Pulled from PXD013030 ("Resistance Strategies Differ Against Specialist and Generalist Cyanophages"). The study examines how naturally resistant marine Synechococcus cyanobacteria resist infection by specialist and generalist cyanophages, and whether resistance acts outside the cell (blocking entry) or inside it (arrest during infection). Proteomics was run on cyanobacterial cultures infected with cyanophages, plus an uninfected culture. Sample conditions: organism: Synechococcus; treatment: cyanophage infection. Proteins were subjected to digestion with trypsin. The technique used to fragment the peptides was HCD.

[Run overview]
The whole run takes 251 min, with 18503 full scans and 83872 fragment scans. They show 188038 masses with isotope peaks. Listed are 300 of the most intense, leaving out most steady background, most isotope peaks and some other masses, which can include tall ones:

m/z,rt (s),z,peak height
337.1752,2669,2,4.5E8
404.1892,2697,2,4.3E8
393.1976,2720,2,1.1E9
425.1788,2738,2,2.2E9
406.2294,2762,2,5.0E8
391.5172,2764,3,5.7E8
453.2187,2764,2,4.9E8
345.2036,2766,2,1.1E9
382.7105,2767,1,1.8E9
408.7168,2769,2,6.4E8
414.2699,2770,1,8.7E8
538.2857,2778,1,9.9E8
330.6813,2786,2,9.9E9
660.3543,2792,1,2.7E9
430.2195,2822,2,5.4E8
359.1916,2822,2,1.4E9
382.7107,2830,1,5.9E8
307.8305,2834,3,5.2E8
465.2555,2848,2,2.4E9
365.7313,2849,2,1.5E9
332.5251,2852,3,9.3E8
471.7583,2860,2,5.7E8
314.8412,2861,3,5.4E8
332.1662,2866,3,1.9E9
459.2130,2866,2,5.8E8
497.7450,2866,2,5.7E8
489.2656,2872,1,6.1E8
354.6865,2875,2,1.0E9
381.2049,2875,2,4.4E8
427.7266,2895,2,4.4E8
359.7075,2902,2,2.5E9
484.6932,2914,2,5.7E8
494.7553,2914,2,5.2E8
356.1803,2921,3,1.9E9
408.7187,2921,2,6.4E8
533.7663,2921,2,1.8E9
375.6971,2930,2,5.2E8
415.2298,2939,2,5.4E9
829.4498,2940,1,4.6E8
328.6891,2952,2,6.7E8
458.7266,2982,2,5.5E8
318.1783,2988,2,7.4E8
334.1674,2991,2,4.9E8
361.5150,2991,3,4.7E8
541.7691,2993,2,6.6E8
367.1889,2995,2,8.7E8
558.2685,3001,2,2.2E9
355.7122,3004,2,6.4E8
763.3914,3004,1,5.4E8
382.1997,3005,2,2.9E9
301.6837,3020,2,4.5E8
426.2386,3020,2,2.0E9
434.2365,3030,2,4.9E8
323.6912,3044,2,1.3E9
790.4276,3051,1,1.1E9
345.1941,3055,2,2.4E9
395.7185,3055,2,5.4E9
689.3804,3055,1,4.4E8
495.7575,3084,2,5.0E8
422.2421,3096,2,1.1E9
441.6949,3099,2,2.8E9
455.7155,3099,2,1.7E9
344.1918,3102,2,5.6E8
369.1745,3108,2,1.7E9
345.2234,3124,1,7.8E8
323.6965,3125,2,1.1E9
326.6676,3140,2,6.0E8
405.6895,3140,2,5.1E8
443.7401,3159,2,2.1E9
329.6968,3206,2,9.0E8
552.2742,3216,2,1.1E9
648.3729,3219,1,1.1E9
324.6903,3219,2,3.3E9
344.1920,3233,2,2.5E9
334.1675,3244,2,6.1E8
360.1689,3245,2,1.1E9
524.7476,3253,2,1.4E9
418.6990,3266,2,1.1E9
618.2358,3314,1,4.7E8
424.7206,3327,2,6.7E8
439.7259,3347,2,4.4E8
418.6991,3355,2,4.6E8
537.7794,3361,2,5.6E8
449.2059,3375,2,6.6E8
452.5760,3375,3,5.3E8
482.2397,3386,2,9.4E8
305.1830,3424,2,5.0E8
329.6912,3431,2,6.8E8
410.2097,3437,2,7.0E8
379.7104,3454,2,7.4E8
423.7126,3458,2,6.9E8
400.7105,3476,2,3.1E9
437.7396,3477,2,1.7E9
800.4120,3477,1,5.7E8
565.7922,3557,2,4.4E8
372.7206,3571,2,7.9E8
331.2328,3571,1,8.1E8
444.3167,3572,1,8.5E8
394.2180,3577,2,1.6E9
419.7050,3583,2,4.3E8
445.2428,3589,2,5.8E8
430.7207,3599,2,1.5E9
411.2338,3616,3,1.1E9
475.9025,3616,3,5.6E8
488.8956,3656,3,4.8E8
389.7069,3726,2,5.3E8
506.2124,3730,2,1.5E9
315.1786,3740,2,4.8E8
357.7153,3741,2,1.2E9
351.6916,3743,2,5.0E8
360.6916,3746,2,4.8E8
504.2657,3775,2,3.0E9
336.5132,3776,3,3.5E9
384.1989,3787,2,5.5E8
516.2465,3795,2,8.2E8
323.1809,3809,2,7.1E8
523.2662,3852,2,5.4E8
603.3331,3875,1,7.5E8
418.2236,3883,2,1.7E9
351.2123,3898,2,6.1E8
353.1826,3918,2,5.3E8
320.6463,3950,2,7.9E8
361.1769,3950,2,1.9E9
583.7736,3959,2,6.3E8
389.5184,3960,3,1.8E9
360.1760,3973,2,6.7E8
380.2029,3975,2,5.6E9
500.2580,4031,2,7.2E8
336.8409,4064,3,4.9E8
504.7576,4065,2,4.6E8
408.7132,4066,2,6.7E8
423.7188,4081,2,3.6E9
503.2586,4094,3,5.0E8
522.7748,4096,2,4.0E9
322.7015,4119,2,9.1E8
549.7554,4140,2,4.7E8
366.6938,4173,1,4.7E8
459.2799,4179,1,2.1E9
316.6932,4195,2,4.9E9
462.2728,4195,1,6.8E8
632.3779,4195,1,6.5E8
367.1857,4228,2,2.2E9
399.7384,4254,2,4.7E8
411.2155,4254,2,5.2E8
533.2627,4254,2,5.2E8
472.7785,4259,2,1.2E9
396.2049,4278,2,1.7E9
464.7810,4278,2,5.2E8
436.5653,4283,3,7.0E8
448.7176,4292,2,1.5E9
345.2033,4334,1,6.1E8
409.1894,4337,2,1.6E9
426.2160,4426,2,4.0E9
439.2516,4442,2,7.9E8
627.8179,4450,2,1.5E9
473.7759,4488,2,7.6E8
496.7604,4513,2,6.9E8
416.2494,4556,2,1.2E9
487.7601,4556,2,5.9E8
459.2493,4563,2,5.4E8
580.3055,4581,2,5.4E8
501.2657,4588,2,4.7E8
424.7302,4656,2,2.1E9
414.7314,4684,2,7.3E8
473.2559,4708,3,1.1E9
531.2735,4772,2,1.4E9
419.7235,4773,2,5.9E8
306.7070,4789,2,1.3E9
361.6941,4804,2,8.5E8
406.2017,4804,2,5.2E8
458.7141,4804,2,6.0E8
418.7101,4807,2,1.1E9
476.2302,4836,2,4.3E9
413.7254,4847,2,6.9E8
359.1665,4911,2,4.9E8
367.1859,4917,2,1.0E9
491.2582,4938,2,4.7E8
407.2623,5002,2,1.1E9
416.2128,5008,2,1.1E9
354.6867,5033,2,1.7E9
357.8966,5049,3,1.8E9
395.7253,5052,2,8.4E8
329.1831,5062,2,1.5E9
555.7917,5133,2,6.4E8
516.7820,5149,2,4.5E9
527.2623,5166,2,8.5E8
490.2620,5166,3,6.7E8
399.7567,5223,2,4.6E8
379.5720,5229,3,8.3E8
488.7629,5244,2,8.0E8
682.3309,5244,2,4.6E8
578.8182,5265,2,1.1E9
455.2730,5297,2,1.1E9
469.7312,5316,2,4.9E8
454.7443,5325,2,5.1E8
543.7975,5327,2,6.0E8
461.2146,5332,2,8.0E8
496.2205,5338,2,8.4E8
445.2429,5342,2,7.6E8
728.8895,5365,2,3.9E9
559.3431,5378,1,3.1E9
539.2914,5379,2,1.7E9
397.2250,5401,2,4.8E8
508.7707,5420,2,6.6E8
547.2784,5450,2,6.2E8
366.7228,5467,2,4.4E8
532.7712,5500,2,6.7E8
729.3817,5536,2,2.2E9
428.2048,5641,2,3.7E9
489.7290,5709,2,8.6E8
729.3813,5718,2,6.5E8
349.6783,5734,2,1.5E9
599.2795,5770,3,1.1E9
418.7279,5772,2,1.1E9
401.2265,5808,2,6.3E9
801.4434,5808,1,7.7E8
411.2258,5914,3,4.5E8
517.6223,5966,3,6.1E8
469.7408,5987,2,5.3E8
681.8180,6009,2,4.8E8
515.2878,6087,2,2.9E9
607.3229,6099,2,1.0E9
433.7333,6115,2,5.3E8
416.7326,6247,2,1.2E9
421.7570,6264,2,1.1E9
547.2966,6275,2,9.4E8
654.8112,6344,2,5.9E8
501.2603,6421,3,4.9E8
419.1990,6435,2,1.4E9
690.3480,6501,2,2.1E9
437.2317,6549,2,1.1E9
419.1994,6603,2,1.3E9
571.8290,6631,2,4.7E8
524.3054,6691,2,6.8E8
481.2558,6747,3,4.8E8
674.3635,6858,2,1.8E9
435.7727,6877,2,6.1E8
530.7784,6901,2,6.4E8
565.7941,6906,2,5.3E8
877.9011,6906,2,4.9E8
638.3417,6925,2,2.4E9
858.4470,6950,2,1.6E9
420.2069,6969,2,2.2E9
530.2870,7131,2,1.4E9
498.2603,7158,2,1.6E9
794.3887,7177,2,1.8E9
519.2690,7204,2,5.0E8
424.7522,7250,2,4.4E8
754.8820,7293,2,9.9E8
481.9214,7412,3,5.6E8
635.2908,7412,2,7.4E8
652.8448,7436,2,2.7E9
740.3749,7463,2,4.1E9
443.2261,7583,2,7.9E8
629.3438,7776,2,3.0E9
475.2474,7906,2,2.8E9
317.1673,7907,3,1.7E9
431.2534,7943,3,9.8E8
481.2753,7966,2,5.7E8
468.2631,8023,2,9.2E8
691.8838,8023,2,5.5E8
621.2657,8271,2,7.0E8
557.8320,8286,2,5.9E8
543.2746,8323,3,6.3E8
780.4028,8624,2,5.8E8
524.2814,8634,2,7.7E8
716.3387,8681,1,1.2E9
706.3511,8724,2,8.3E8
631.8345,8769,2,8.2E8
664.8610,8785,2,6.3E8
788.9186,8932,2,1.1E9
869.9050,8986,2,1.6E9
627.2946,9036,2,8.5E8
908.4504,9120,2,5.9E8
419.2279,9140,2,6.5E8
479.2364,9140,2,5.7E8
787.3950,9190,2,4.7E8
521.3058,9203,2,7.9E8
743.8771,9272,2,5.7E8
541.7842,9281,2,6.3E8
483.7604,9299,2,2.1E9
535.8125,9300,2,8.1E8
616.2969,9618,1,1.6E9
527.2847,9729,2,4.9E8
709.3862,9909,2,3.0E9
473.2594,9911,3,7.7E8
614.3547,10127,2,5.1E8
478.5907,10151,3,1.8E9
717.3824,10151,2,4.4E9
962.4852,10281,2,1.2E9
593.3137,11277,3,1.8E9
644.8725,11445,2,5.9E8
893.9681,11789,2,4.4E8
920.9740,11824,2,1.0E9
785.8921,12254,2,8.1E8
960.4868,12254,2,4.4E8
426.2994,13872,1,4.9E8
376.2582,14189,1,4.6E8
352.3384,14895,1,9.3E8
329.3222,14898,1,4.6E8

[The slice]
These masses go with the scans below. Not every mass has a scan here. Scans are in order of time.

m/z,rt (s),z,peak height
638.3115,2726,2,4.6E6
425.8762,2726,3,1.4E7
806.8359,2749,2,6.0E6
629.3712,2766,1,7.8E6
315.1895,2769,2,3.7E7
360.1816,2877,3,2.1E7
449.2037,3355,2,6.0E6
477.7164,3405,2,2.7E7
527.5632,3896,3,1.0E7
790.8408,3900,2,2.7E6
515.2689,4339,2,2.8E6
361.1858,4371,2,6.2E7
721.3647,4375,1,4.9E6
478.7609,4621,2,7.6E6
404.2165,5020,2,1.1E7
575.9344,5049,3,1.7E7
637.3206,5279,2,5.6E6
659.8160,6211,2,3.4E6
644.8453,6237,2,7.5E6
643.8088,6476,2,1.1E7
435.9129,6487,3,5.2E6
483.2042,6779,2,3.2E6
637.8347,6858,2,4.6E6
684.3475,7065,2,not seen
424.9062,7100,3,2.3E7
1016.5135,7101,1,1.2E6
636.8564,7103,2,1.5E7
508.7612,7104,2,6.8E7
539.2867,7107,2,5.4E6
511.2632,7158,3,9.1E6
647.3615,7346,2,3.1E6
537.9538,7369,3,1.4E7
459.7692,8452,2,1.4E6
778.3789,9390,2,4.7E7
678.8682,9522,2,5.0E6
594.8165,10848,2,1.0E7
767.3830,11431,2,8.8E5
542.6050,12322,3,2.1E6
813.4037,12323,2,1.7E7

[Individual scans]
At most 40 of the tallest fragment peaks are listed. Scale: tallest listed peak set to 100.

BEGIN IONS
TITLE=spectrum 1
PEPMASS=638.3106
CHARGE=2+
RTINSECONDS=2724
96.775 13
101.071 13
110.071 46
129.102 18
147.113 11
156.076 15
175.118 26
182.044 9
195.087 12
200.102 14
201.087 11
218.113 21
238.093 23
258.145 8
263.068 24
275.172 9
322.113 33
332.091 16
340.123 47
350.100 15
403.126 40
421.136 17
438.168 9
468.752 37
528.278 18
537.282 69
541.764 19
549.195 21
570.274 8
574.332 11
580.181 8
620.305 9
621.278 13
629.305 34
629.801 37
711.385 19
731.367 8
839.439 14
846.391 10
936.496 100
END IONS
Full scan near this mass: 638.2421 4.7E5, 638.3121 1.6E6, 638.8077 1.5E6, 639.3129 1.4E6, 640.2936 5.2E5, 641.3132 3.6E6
Explained peaks: y1 at 175.118, y5 at 574.332, y6 at 711.385, y7 at 839.439, y8 at 936.496, y8^2+ at 468.752, y9^2+ at 537.282, b3 at 340.123, y9-H2O^2+ at 528.278, b3-H2O at 322.113, prec-H2O^2+ at 629.305, prec-NH3^2+ at 629.801, immonium Q at 101.071, immonium H at 110.071
Candidate: SDHPQHQVATR (0.99)

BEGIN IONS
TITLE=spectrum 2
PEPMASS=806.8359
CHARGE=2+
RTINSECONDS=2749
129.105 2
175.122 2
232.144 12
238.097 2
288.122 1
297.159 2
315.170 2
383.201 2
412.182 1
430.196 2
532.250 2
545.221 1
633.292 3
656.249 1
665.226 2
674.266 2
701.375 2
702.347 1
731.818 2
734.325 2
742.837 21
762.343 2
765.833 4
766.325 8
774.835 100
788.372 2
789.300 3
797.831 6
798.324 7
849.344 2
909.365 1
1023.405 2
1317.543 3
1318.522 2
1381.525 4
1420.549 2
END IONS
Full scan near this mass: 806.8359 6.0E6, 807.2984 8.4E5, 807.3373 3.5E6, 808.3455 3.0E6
Explained peaks: y1 at 175.122, y2 at 232.144, y5 at 532.250, y6 at 633.292, y7 at 762.343, y8 at 909.365, y9 at 1023.405, b3 at 315.170, b12 at 1381.525, b3-H2O at 297.159, b12-CH4SO at 1317.543, b13-H2O at 1420.549, prec-H2O^2+ at 797.831, prec-NH3^2+ at 798.324, internal ETG at 288.122
Candidate: KGEM[+15.9949]QNM[+15.9949]ETGQDGR (0.99)

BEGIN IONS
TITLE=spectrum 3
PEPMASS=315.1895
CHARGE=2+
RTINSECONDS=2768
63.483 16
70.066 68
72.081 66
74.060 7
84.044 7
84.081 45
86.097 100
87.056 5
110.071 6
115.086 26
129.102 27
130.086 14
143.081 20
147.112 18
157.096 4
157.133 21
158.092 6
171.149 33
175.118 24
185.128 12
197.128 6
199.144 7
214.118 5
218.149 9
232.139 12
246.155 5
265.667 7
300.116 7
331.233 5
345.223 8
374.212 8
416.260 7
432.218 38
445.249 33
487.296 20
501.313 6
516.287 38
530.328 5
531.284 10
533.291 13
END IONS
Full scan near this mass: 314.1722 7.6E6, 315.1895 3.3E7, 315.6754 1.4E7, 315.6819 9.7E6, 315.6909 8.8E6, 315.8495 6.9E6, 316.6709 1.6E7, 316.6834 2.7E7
Explained peaks: y1 at 175.118, y2 at 246.155, y3 at 345.223, y4 at 416.260, y5 at 487.296, b2 at 143.081, b3 at 214.118, y1-NH3 at 158.092, a2 at 115.086, immonium V at 72.081
Candidate: AAAAVAR (0.98)

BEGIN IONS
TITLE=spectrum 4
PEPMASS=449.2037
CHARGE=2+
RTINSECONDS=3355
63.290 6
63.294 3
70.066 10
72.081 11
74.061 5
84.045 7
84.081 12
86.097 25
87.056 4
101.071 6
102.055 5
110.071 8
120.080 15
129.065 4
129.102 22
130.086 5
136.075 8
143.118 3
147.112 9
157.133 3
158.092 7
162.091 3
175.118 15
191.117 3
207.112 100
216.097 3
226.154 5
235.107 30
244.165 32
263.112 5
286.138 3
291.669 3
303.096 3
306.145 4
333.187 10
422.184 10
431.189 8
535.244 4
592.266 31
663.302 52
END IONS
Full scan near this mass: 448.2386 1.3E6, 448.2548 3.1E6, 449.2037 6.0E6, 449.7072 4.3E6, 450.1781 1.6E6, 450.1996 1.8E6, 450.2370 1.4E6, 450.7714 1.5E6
Explained peaks: y1 at 175.118, y3 at 333.187, y5 at 535.244, y6 at 592.266, y7 at 663.302, b2 at 235.107, b3 at 306.145, y1-NH3 at 158.092, y4-NH3 at 431.189, y4-NH3^2+ at 216.097, a2 at 207.112, internal AG-CO at 101.071, internal AG at 129.065, immonium F at 120.080
Candidate: SFAGSDSAR (0.99)

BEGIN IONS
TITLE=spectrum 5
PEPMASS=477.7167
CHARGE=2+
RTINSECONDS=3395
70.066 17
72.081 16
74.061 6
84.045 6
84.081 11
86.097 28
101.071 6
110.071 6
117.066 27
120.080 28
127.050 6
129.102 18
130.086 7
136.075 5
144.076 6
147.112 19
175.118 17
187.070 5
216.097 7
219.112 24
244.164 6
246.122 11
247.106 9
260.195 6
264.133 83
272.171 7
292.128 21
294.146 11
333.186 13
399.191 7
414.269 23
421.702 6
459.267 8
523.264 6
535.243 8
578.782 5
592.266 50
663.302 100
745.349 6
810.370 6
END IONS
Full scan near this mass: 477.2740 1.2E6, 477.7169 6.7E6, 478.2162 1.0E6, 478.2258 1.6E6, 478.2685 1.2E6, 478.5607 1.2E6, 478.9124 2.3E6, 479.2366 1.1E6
Relative to scan 4, the neutral mass is about 57.03 Da heavier. Shared peaks include scan 4's y1, y3, y5, y6 and y7. Moved by the same mass: scan 4's b2 to 292.128.
Explained peaks: y1 at 175.118, y3 at 333.186, y5 at 535.243, y6 at 592.266, y7 at 663.302, y8 at 810.370, b2 at 292.128, y4-NH3^2+ at 216.097, a1 at 117.066, a2 at 264.133, internal FA at 219.112, immonium F at 120.080
Candidate: [+57.0215]-SFAGSDSAR (0.80)

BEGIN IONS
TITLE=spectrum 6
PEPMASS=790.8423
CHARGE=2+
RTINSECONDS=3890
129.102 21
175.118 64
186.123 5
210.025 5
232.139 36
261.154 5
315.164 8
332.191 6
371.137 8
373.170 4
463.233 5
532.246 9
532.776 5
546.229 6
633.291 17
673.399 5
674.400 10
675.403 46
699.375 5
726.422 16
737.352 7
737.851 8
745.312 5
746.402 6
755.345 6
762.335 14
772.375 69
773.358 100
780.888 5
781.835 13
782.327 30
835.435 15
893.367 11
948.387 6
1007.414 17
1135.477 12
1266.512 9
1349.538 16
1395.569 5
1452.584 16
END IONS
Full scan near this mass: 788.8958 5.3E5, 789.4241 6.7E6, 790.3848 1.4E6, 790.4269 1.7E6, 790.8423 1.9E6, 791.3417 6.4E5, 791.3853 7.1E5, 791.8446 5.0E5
Against scan 2, this peptide measures about 31.99 Da lighter. Shared peaks include scan 2's b3, y1, y2, y5, y6 and y7. Moved by the same mass: that scan's b12 to 1349.538.
Explained peaks: y1 at 175.118, y2 at 232.139, y5 at 532.246, y6 at 633.291, y7 at 762.335, y8 at 893.367, y9 at 1007.414, y10 at 1135.477, y11 at 1266.512, y12 at 1395.569, y13 at 1452.584, b2 at 186.123, b3 at 315.164, b8 at 948.387, b12 at 1349.538, y7-NH3 at 745.312, prec-H2O^2+ at 781.835, prec-NH3^2+ at 782.327
Candidate: KGEMQNMETGQDGR (0.99)

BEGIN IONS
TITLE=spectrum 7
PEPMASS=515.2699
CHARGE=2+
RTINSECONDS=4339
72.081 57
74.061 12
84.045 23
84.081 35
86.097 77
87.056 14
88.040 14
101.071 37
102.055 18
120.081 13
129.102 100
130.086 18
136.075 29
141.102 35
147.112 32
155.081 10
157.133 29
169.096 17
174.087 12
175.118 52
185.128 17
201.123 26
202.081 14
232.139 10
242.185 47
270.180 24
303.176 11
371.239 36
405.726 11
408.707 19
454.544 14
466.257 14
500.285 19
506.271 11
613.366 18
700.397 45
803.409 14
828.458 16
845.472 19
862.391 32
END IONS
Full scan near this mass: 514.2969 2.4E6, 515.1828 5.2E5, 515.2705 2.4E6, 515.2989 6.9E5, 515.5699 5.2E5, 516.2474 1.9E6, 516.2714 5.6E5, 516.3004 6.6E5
Explained peaks: y1 at 175.118, y3 at 371.239, y4 at 500.285, y5 at 613.366, y6 at 700.397, y7 at 828.458, b2 at 202.081, y7-H2O^2+ at 405.726, a1 at 87.056, a2 at 174.087, immonium V at 72.081, immonium E-H2O at 84.045, immonium L/I at 86.097, immonium Q at 101.071, immonium E at 102.055
Candidate: NSQSLEPVR (0.99)

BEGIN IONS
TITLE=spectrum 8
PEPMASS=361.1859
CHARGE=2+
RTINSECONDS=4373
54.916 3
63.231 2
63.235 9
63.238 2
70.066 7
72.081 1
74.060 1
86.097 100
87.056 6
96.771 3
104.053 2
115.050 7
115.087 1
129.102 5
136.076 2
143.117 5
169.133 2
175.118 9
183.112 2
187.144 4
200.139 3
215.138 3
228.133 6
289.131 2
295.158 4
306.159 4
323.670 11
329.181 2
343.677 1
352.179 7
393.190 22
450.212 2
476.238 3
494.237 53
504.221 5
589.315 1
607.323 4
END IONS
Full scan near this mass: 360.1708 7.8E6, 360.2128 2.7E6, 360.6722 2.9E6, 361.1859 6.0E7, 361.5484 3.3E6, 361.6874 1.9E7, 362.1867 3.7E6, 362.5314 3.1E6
Explained peaks: y1 at 175.118, y2 at 306.159, y3 at 393.190, y4 at 494.237, y5 at 607.323, b2 at 115.050, b3 at 228.133, b4 at 329.181, y2-NH3 at 289.131, y5-H2O at 589.315, y5-H2O^2+ at 295.158, y6-H2O^2+ at 323.670, a2 at 87.056, a3 at 200.139, prec-H2O^2+ at 352.179, internal LT-CO at 187.144, internal LT at 215.138, immonium T at 74.060, immonium L/I at 86.097, immonium M at 104.053
Candidate: GGLTSMR (0.98)

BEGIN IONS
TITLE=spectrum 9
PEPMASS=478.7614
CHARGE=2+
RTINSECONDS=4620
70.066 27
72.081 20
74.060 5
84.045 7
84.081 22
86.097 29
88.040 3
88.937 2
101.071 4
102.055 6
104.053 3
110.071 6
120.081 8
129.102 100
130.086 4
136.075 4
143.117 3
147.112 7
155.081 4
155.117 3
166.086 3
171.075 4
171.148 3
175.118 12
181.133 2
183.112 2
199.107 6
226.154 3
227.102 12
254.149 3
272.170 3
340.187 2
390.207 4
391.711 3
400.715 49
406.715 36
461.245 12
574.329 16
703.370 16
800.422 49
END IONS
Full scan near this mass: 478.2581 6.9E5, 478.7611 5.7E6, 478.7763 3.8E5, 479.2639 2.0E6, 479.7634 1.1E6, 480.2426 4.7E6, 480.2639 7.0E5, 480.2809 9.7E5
Explained peaks: y1 at 175.118, y3 at 390.207, y4 at 461.245, y5 at 574.329, y6 at 703.370, y7 at 800.422, y7^2+ at 400.715, b2 at 254.149, y7-H2O^2+ at 391.711, a1 at 129.102, a2 at 226.154, internal PE-CO at 199.107, internal PE at 227.102, internal PEI at 340.187, immonium P at 70.066, immonium V at 72.081, immonium E-H2O at 84.045, immonium L/I at 86.097, immonium Q at 101.071, immonium E at 102.055
Candidate: [+57.0215]-VPEIASQR (0.90)

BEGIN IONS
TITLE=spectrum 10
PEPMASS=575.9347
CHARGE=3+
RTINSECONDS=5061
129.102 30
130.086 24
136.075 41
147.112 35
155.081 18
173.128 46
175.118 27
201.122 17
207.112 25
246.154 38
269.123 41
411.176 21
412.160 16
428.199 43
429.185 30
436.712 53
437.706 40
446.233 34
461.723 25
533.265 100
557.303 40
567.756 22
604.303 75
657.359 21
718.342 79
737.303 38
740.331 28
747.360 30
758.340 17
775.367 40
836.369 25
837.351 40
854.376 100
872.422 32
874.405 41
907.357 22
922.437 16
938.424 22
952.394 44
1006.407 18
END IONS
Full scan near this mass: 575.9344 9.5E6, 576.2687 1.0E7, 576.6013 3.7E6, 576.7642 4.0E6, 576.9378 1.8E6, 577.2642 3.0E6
Explained peaks: y1 at 175.118, y2 at 246.154, y4 at 446.233, y5 at 533.265, y6 at 604.303, y7 at 718.342, y8 at 775.367, y9 at 872.422, y9^2+ at 436.712, b3 at 429.185, b6 at 740.331, b7 at 854.376, y8-NH3 at 758.340, y9-NH3^2+ at 428.199, b3-H2O at 411.176, b3-NH3 at 412.160, b7-H2O at 836.369, b7-NH3 at 837.351, internal PG at 155.081, internal NPG at 269.123, immonium Y at 136.075
Candidate: QYHPDVNPGNASAEAR (0.99)

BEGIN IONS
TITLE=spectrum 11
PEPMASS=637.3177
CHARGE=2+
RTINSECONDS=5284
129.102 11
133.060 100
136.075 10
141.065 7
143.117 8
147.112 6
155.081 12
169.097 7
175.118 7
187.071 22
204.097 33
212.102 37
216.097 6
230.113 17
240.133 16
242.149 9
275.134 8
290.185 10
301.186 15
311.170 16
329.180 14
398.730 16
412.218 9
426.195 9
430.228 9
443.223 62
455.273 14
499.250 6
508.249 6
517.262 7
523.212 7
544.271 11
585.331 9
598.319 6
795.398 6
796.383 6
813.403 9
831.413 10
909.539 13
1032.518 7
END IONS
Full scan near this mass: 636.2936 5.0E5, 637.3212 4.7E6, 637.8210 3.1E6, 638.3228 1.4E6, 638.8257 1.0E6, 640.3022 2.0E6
Explained peaks: y1 at 133.060, y2 at 204.097, y3 at 275.134, y5 at 443.223, y6 at 544.271, b3 at 230.113, b4 at 329.180, b5 at 430.228, b6 at 517.262, b9 at 831.413, y2-NH3 at 187.071, y5-NH3 at 426.195, b2-H2O at 141.065, b3-H2O at 212.102, b4-H2O at 311.170, b5-H2O at 412.218, b6-H2O at 499.250, b7-H2O at 598.319, b9-H2O at 813.403, a4 at 301.186, internal PA at 169.097, internal NT at 216.097, internal PAA at 240.133
Candidate: GTAVTSVNTPAAAN (0.99)

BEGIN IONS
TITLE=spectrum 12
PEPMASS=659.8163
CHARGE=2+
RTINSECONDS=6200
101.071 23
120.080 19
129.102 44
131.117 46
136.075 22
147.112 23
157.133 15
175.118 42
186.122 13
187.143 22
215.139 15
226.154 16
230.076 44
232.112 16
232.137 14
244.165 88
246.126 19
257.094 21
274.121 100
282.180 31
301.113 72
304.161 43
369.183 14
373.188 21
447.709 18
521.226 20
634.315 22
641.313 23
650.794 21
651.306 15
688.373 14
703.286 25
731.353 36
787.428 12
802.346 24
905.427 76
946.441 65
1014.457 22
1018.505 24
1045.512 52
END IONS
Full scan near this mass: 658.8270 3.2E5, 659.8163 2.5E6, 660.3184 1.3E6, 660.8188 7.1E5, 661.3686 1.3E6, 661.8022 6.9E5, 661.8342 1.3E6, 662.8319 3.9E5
Explained peaks: y1 at 147.112, y2 at 244.165, y7 at 731.353, y9 at 946.441, y10 at 1045.512, b2 at 274.121, b3 at 373.188, y1-H2O at 129.102, y2-H2O at 226.154, a2 at 246.126, prec-NH3^2+ at 651.306, immonium Q at 101.071
Candidate: LC[+57.0215]VSQGSDLDPK (0.90)

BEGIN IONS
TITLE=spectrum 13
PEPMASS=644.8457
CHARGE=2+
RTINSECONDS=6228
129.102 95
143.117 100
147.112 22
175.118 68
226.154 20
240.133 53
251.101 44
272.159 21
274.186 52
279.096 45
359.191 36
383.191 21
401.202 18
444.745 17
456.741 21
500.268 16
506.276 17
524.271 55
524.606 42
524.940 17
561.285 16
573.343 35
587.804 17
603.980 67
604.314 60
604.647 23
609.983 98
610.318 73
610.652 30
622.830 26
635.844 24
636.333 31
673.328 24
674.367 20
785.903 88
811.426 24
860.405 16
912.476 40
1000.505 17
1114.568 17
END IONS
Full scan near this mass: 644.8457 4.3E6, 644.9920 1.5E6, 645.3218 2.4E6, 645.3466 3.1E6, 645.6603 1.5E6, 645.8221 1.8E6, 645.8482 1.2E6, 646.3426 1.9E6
Explained peaks: y1 at 175.118, y4 at 573.343, y7^2+ at 444.745, b2 at 272.159, b3 at 401.202, b4 at 500.268, b9 at 1114.568, y8-NH3 at 1000.505, b3-H2O at 383.191, a1 at 143.117, prec-H2O^2+ at 635.844, prec-NH3^2+ at 636.333
Candidate: [+57.0215]-ITEVTDELRR (0.65)

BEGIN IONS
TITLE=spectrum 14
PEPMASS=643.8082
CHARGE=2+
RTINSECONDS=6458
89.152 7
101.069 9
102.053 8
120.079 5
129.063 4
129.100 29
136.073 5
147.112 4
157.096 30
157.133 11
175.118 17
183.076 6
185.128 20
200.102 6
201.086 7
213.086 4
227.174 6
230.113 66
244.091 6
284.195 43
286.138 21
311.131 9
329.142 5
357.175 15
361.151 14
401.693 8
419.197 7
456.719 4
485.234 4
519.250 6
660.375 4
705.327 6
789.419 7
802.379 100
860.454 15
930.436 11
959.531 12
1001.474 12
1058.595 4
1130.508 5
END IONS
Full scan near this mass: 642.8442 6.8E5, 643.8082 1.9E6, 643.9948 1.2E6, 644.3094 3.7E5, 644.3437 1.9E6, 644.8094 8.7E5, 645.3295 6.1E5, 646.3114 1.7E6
Explained peaks: y1 at 175.118, y4 at 519.250, y5 at 705.327, y6 at 802.379, y6^2+ at 401.693, y7 at 930.436, y8 at 1001.474, y9 at 1130.508, b2 at 157.096, b3 at 286.138, b4 at 357.175, b5 at 485.234, y7-H2O^2+ at 456.719, a2 at 129.100, internal EA-H2O at 183.076, internal AQ at 200.102, internal EA at 201.086, internal TQ at 230.113, internal QD at 244.091, internal EAQ-H2O at 311.131, internal EAQ at 329.142, immonium Q at 101.069, immonium E at 102.053
Candidate: GVEAQPWTQDR (0.99)

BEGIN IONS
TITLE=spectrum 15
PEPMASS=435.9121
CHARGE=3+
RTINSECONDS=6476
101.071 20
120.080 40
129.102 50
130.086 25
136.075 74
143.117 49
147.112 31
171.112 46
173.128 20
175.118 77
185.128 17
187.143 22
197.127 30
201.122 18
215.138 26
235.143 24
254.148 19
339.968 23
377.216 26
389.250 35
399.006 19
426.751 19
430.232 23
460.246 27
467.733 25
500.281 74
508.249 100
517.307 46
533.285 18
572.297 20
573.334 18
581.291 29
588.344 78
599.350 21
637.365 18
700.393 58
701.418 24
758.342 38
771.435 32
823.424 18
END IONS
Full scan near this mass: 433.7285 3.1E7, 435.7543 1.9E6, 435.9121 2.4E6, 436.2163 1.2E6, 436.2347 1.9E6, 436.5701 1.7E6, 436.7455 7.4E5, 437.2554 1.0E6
Explained peaks: y1 at 175.118, y3 at 389.250, y4 at 517.307, y5 at 588.344, b5 at 508.249, y4-NH3 at 500.281, prec-NH3^3+ at 430.232, internal VGP at 254.148, immonium Q at 101.071
Candidate: VHDVGPIAQTLR (0.99)

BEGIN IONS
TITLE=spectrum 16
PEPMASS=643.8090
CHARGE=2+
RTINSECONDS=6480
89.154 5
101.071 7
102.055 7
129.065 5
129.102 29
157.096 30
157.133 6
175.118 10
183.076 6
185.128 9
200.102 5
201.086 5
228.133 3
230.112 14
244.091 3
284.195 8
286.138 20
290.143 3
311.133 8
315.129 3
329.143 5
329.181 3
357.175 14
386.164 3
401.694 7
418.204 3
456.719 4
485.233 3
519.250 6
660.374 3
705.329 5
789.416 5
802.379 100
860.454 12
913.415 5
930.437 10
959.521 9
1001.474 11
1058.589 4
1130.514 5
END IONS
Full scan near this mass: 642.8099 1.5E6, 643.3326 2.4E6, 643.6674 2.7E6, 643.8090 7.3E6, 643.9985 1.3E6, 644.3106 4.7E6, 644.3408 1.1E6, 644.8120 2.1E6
Same precursor as scan 14 and at about the same time. The peaks in common include scan 14's y1, y4, y5, y6, y6^2+, y7, y8 and y9.
Explained peaks: y1 at 175.118, y2 at 290.143, y3 at 418.204, y4 at 519.250, y5 at 705.329, y6 at 802.379, y6^2+ at 401.694, y7 at 930.437, y8 at 1001.474, y9 at 1130.514, b2 at 157.096, b3 at 286.138, b4 at 357.175, b5 at 485.233, y7-NH3 at 913.415, y7-H2O^2+ at 456.719, a2 at 129.102, a4 at 329.181, internal EA-H2O at 183.076, internal AQ at 200.102, internal EA at 201.086, internal TQ at 230.112, internal QD at 244.091, internal EAQ-H2O at 311.133, internal EAQ at 329.143, immonium Q at 101.071, immonium E at 102.055
Candidate: GVEAQPWTQDR (0.99)

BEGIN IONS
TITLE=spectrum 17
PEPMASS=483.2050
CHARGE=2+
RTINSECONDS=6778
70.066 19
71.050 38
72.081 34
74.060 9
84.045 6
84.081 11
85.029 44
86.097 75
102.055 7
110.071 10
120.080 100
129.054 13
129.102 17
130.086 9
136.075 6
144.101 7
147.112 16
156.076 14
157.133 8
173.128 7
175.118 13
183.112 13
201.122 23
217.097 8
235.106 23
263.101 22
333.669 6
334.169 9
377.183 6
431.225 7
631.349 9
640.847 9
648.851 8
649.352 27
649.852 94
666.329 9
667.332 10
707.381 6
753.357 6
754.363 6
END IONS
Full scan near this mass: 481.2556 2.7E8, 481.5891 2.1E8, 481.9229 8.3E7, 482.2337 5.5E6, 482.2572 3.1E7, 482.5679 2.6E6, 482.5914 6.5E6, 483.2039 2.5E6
Explained peaks: y1 at 156.076, b2 at 263.101, a2 at 235.106, immonium V at 72.081, immonium T at 74.060, immonium H at 110.071, immonium F at 120.080
Candidate: FDVDTTMH (0.90)

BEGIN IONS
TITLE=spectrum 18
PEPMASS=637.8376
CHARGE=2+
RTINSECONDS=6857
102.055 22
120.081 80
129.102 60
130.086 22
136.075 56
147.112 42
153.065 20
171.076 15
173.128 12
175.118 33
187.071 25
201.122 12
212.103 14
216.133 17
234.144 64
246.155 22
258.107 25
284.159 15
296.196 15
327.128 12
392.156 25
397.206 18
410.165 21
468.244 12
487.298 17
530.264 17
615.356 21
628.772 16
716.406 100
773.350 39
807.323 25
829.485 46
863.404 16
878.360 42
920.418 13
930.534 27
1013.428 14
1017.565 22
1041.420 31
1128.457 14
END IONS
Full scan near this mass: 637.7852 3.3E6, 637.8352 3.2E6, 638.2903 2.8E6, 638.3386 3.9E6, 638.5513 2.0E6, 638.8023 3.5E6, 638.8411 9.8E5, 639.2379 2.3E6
Explained peaks: y1 at 175.118, y2 at 246.155, y4 at 487.298, y5 at 615.356, y6 at 716.406, y7 at 829.485, y8 at 930.534, y9 at 1017.565, b2 at 187.071, b3 at 258.107, b4-H2O at 327.128, a1 at 102.055
Candidate: EGASTITQQLAR (0.99)

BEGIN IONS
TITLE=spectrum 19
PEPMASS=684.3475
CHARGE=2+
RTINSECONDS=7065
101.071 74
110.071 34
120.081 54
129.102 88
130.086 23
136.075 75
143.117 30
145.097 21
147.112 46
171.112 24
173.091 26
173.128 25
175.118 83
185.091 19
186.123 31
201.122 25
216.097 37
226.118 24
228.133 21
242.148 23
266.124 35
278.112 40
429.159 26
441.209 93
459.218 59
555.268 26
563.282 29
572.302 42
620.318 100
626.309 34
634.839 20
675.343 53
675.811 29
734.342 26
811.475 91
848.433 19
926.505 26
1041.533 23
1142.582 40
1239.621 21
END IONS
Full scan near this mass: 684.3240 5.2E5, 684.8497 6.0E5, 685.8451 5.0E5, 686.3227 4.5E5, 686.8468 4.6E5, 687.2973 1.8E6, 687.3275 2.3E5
Explained peaks: y1 at 175.118, y7 at 811.475, y8 at 926.505, y9 at 1041.533, y10 at 1142.582, y11 at 1239.621, y11^2+ at 620.318, b2 at 226.118, y10-NH3^2+ at 563.282, a1 at 101.071, prec-H2O^2+ at 675.343, internal PTDD at 429.159
Candidate: [+57.0215]-APTDDPNIQALR (0.75)

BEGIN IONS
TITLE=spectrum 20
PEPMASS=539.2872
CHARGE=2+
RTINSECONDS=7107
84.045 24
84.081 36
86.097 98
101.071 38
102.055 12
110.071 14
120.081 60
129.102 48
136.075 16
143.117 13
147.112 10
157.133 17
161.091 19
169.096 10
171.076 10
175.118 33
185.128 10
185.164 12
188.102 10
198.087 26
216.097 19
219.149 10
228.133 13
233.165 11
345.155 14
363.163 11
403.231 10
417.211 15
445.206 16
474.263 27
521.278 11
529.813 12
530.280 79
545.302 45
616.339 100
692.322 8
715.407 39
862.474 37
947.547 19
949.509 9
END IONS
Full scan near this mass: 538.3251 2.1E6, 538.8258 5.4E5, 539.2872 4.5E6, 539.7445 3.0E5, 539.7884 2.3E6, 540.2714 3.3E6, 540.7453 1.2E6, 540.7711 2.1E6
Explained peaks: y1 at 175.118, y3 at 403.231, y4 at 474.263, y5 at 545.302, y6 at 616.339, y7 at 715.407, y8 at 862.474, y9 at 949.509, b2 at 216.097, b3 at 363.163, b2-H2O at 198.087, b3-H2O at 345.155, b4-NH3 at 445.206, a1 at 101.071, a2 at 188.102, prec-H2O^2+ at 530.280, immonium E-H2O at 84.045, immonium E at 102.055, immonium F at 120.081
Candidate: QSFVAAAVER (0.99)

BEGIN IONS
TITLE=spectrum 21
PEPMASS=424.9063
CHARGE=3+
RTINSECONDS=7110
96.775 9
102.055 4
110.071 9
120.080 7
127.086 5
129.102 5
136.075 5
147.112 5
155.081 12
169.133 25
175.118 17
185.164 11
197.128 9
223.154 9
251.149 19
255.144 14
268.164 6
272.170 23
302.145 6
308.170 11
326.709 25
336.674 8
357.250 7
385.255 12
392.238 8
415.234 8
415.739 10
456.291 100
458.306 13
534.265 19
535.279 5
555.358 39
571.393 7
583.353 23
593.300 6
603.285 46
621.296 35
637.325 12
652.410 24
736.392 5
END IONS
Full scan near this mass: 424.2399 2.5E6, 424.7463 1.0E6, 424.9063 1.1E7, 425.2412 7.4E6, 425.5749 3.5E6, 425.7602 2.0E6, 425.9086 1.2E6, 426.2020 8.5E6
Explained peaks: y1 at 175.118, y2 at 272.170, y3 at 385.255, y4 at 456.291, y5 at 555.358, y6 at 652.410, y6^2+ at 326.709, b2 at 251.149, b3 at 308.170, b5 at 534.265, b6 at 621.296, y2-NH3 at 255.144, b6-H2O at 603.285, b6-H2O^2+ at 302.145, a2 at 223.154, a6 at 593.300, internal GP-CO at 127.086, internal GP at 155.081, internal PV-CO at 169.133, internal PV at 197.128, internal LGP at 268.164, immonium E at 102.055, immonium H at 110.071
Candidate: HLGPESPVAIPR (0.99)

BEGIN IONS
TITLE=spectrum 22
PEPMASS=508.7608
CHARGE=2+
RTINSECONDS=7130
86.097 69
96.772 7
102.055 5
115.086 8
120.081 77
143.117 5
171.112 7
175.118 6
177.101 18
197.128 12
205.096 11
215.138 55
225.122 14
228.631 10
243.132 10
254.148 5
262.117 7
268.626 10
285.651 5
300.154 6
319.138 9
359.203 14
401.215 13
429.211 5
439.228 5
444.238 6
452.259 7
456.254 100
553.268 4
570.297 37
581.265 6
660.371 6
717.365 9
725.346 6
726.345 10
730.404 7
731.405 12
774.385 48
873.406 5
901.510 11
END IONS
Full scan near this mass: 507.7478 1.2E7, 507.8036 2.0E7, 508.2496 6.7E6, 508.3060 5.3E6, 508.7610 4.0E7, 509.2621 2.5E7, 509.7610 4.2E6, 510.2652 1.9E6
Explained peaks: y1 at 175.118, y3 at 359.203, y4 at 456.254, y4^2+ at 228.631, y5 at 570.297, y5^2+ at 285.651, y6 at 717.365, y7 at 774.385, y8^2+ at 444.238, b2 at 243.132, b3 at 300.154, y4-NH3 at 439.228, y5-NH3 at 553.268, b2-H2O at 225.122, b4-H2O at 429.211, a1 at 102.055, a2 at 215.138, internal LG-CO at 143.117, internal LG at 171.112, internal GF-CO at 177.101, internal GF at 205.096, internal FN at 262.117, internal GFN at 319.138, immonium L/I at 86.097, immonium F at 120.081
Candidate: ELGFNPPSR (0.99)

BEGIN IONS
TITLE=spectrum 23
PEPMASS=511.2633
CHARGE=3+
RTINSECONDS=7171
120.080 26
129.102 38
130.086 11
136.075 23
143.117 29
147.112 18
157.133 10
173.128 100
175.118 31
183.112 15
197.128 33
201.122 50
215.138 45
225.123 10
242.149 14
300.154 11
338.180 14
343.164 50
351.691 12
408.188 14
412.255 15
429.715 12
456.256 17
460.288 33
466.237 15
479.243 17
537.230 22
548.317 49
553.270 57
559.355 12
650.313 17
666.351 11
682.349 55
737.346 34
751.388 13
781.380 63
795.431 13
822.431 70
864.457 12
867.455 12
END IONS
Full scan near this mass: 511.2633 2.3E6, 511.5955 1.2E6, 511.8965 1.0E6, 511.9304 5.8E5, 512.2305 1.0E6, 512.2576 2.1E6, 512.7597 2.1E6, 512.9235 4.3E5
Explained peaks: y1 at 147.112, y3 at 408.188, y4 at 537.230, y5 at 650.313, y6 at 737.346, b4 at 456.256, b6 at 682.349, b7 at 795.431, y1-H2O at 129.102, y1-NH3 at 130.086, b8-H2O at 864.457
Candidate: LRDAPELSLETC[+57.0215]K (0.99)

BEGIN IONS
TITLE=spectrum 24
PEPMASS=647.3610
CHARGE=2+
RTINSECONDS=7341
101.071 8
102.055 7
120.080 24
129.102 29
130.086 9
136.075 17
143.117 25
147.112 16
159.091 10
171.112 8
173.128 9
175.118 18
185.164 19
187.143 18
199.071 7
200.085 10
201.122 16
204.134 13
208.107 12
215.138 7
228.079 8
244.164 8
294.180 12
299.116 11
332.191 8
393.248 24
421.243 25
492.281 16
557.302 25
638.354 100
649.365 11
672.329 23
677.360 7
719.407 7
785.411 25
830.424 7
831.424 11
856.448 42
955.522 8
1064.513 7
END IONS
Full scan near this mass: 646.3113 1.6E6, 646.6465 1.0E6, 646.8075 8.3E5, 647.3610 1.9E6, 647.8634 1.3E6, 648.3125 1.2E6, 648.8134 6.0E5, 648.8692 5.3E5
Explained peaks: y1 at 147.112, y2 at 204.134, y4 at 332.191, y7 at 557.302, y8 at 672.329, y9 at 785.411, y10 at 856.448, y11 at 955.522, y1-H2O at 129.102, y1-NH3 at 130.086, b2-H2O at 208.107, b4-NH3 at 421.243, b5-NH3 at 492.281, b7-H2O at 719.407, a1 at 101.071, prec-H2O^2+ at 638.354, internal VA-CO at 143.117, internal VA at 171.112
Candidate: QPLVAIDGPAGAGK (0.99)

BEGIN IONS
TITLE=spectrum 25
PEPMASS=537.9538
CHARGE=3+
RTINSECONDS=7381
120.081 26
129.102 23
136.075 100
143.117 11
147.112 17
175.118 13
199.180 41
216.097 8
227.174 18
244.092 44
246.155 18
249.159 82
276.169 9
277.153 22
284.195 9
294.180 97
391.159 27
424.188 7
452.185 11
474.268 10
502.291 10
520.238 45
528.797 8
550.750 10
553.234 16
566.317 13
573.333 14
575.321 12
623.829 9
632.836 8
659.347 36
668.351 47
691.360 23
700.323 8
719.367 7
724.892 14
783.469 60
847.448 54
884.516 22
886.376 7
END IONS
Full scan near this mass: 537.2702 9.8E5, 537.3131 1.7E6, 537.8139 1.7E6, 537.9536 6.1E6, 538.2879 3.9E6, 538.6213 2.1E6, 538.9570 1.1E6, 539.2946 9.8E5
Explained peaks: y1 at 175.118, y2 at 246.155, y4 at 474.268, y5 at 573.333, y7 at 783.469, y8 at 884.516, y11^2+ at 575.321, y12^2+ at 632.836, y13^2+ at 668.351, y14^2+ at 724.892, b2 at 277.153, b14^2+ at 719.367, y9-H2O^2+ at 502.291, y11-H2O^2+ at 566.317, y12-H2O^2+ at 623.829, y13-H2O^2+ at 659.347, a2 at 249.159, internal DAG at 244.092, immonium Y at 136.075
Candidate: YLADAGHTPIVVEAR (0.99)

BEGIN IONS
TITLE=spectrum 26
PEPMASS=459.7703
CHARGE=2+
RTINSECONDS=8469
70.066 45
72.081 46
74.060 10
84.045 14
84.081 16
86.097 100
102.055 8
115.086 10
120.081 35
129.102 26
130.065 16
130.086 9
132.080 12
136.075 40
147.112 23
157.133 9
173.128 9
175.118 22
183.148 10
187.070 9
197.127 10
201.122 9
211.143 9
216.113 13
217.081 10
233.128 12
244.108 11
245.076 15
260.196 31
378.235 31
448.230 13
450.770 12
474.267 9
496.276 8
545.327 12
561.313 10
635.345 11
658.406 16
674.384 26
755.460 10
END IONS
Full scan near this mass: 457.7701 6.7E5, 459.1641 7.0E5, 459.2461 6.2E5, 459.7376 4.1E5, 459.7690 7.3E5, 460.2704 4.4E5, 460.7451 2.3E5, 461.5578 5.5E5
Explained peaks: y1 at 147.112, y2 at 260.196, y5 at 545.327, y6 at 658.406, y7 at 755.460, y7^2+ at 378.235, y1-H2O at 129.102, y1-NH3 at 130.086, a2 at 233.128, internal PL-CO at 183.148, internal AD at 187.070, internal PL at 211.143, internal PLVAD at 496.276, immonium P at 70.066, immonium V at 72.081, immonium K-NH3 at 84.081, immonium L/I at 86.097, immonium Y at 136.075
Candidate: YPLVADLK (0.99)

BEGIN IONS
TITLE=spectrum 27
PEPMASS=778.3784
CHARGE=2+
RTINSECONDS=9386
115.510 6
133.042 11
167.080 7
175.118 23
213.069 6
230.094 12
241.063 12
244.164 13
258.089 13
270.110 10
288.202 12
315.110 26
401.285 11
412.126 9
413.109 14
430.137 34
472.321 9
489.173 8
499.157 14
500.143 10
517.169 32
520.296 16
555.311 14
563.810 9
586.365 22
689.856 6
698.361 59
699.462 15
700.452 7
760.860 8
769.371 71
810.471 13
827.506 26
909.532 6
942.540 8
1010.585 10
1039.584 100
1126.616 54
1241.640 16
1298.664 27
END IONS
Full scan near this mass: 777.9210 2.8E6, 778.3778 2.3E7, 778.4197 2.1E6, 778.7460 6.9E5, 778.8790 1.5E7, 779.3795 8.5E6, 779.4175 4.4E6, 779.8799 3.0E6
Explained peaks: y1 at 175.118, y2 at 288.202, y3 at 401.285, y4 at 472.321, y5 at 586.365, y7 at 827.506, y8 at 942.540, y9 at 1039.584, y9^2+ at 520.296, y10 at 1126.616, y10^2+ at 563.810, y11 at 1241.640, y12 at 1298.664, y13^2+ at 698.361, b2 at 258.089, b3 at 315.110, b4 at 430.137, b5 at 517.169, b4-H2O at 412.126, b5-H2O at 499.157, a1 at 133.042, a2 at 230.094, a5 at 489.173, prec-H2O^2+ at 769.371
Candidate: C[+57.0215]PGDSPDQLNALIR (0.99)
Probable co-eluting peptide: STGADLTVAALPVDPK [z=2] - y2 at 244.164, y5 at 555.311, y8 at 810.471, y9 at 909.532, y10 at 1010.585

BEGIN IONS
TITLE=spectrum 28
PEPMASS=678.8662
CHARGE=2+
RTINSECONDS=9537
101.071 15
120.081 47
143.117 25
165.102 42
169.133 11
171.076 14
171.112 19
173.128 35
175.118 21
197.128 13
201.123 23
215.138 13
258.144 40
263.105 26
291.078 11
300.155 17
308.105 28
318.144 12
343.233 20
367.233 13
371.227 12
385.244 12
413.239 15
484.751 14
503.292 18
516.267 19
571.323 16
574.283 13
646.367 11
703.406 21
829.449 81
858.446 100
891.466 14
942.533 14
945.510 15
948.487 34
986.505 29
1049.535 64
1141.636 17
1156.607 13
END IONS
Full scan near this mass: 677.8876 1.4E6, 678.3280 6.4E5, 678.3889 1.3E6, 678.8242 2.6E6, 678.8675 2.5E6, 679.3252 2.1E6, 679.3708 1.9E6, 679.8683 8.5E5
Explained peaks: y1 at 175.118, y5 at 646.367, y7 at 858.446, y8 at 986.505, y10 at 1156.607, b2 at 201.123, b3 at 258.144, b4 at 371.227, y8-H2O^2+ at 484.751, a2 at 173.128, a4 at 343.233, immonium Q at 101.071
Candidate: SIGIQPDVLVC[+57.0215]R (0.99)
Probable co-eluting peptide: FC[+57.0215]TGGMSLGALSR [z=2] - b2 at 308.105, y5 at 503.292, y7 at 703.406, y9 at 891.466, y10 at 948.487, y11 at 1049.535

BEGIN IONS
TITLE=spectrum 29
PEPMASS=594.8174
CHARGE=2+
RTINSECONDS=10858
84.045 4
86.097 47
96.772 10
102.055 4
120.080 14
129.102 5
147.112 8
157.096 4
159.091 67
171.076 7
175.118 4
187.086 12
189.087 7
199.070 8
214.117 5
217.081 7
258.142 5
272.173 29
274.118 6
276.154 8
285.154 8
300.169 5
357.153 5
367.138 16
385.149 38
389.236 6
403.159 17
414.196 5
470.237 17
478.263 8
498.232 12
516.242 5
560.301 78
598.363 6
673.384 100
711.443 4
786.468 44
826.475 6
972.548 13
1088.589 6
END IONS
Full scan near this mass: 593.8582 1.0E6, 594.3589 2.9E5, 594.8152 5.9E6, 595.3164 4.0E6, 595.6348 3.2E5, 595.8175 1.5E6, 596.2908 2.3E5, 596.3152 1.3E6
Explained peaks: y1 at 147.112, y2 at 276.154, y3 at 389.236, y5 at 560.301, y6 at 673.384, y7 at 786.468, y8 at 972.548, b2 at 217.081, b3 at 403.159, b4 at 516.242, y1-H2O at 129.102, y2-H2O at 258.142, y8-NH3^2+ at 478.263, b2-H2O at 199.070, b3-H2O at 385.149, b4-H2O at 498.232, a1 at 102.055, a2 at 189.087, internal WI-CO at 272.173, internal SW at 274.118, internal LGN at 285.154, internal WI at 300.169, internal GNLE at 414.196, immonium E-H2O at 84.045, immonium L/I at 86.097, immonium W at 159.091
Candidate: ESWILGNLEK (0.99)

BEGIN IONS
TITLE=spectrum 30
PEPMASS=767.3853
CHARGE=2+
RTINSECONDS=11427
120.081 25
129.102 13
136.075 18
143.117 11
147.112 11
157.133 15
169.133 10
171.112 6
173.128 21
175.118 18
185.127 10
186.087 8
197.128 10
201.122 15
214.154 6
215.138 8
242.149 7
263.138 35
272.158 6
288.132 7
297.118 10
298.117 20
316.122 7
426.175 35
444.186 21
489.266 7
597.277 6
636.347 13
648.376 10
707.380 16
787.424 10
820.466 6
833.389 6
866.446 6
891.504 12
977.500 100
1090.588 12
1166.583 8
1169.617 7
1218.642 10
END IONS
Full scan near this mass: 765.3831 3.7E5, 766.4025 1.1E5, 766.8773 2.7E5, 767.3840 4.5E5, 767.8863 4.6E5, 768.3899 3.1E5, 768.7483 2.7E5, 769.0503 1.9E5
Explained peaks: y1 at 175.118, y8 at 977.500, y9 at 1090.588, y10 at 1218.642, b3 at 444.186, b2-H2O at 298.117, b3-H2O at 426.175, a2 at 288.132, internal PV-CO at 169.133, internal PV at 197.128, internal QI-CO at 214.154, internal QI at 242.149, immonium Y at 136.075
Candidate: EWQIPVNIYESR (0.90)

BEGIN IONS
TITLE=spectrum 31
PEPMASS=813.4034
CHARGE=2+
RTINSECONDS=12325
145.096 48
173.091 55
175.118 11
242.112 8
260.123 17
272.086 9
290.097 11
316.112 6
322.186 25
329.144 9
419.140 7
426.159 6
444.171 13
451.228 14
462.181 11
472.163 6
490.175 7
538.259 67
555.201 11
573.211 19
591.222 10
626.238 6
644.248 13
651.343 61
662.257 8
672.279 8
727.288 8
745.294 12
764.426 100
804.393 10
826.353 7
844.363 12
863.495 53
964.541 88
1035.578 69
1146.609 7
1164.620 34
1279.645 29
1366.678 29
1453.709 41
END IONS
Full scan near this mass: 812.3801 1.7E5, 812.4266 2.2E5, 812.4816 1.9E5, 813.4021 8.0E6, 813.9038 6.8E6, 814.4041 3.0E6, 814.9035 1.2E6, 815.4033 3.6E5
Explained peaks: y1 at 175.118, y2 at 322.186, y3 at 451.228, y4 at 538.259, y5 at 651.343, y6 at 764.426, y7 at 863.495, y8 at 964.541, y9 at 1035.578, y10 at 1164.620, y11 at 1279.645, y12 at 1366.678, y13 at 1453.709, b2 at 173.091, b3 at 260.123, b5 at 462.181, b6 at 591.222, b7 at 662.257, y10-H2O at 1146.609, b3-H2O at 242.112, b4-H2O at 329.144, b5-H2O at 444.171, b6-H2O at 573.211, b7-H2O at 644.248, b8-H2O at 745.294, b9-H2O at 844.363, a2 at 145.096, prec-H2O^2+ at 804.393, internal SSD-H2O at 272.086, internal SSD at 290.097, internal DEA at 316.112, internal SSDE at 419.140
Candidate: TASSDEATVLLSEFR (0.99)

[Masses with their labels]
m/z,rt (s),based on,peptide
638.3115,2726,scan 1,SDHPQHQVATR
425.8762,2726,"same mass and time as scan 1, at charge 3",SDHPQHQVATR
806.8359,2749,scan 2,KGEM[+15.9949]QNM[+15.9949]ETGQDGR
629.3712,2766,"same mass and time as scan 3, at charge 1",AAAAVAR
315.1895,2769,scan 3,AAAAVAR
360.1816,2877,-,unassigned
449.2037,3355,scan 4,SFAGSDSAR
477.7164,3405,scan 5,[+57.0215]-SFAGSDSAR (uncertain)
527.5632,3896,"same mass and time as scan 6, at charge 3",KGEMQNMETGQDGR
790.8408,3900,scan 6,KGEMQNMETGQDGR
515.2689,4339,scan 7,NSQSLEPVR
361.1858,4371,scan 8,GGLTSMR
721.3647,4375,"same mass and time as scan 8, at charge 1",GGLTSMR
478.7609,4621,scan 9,[+57.0215]-VPEIASQR
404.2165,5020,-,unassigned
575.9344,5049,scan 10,QYHPDVNPGNASAEAR
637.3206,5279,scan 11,GTAVTSVNTPAAAN
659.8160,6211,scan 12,LC[+57.0215]VSQGSDLDPK
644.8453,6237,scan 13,[+57.0215]-ITEVTDELRR (uncertain)
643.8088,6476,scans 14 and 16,GVEAQPWTQDR
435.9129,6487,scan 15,VHDVGPIAQTLR
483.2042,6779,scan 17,FDVDTTMH
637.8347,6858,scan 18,EGASTITQQLAR
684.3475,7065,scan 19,[+57.0215]-APTDDPNIQALR (uncertain)
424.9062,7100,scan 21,HLGPESPVAIPR
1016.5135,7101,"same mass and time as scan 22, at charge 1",ELGFNPPSR
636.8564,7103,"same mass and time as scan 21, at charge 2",HLGPESPVAIPR
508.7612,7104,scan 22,ELGFNPPSR
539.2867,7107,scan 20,QSFVAAAVER
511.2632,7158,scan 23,LRDAPELSLETC[+57.0215]K
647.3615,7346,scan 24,QPLVAIDGPAGAGK
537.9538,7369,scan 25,YLADAGHTPIVVEAR
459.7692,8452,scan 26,YPLVADLK
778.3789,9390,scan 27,C[+57.0215]PGDSPDQLNALIR
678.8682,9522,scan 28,SIGIQPDVLVC[+57.0215]R
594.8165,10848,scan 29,ESWILGNLEK
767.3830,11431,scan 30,EWQIPVNIYESR
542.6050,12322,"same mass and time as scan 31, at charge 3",TASSDEATVLLSEFR
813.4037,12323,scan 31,TASSDEATVLLSEFR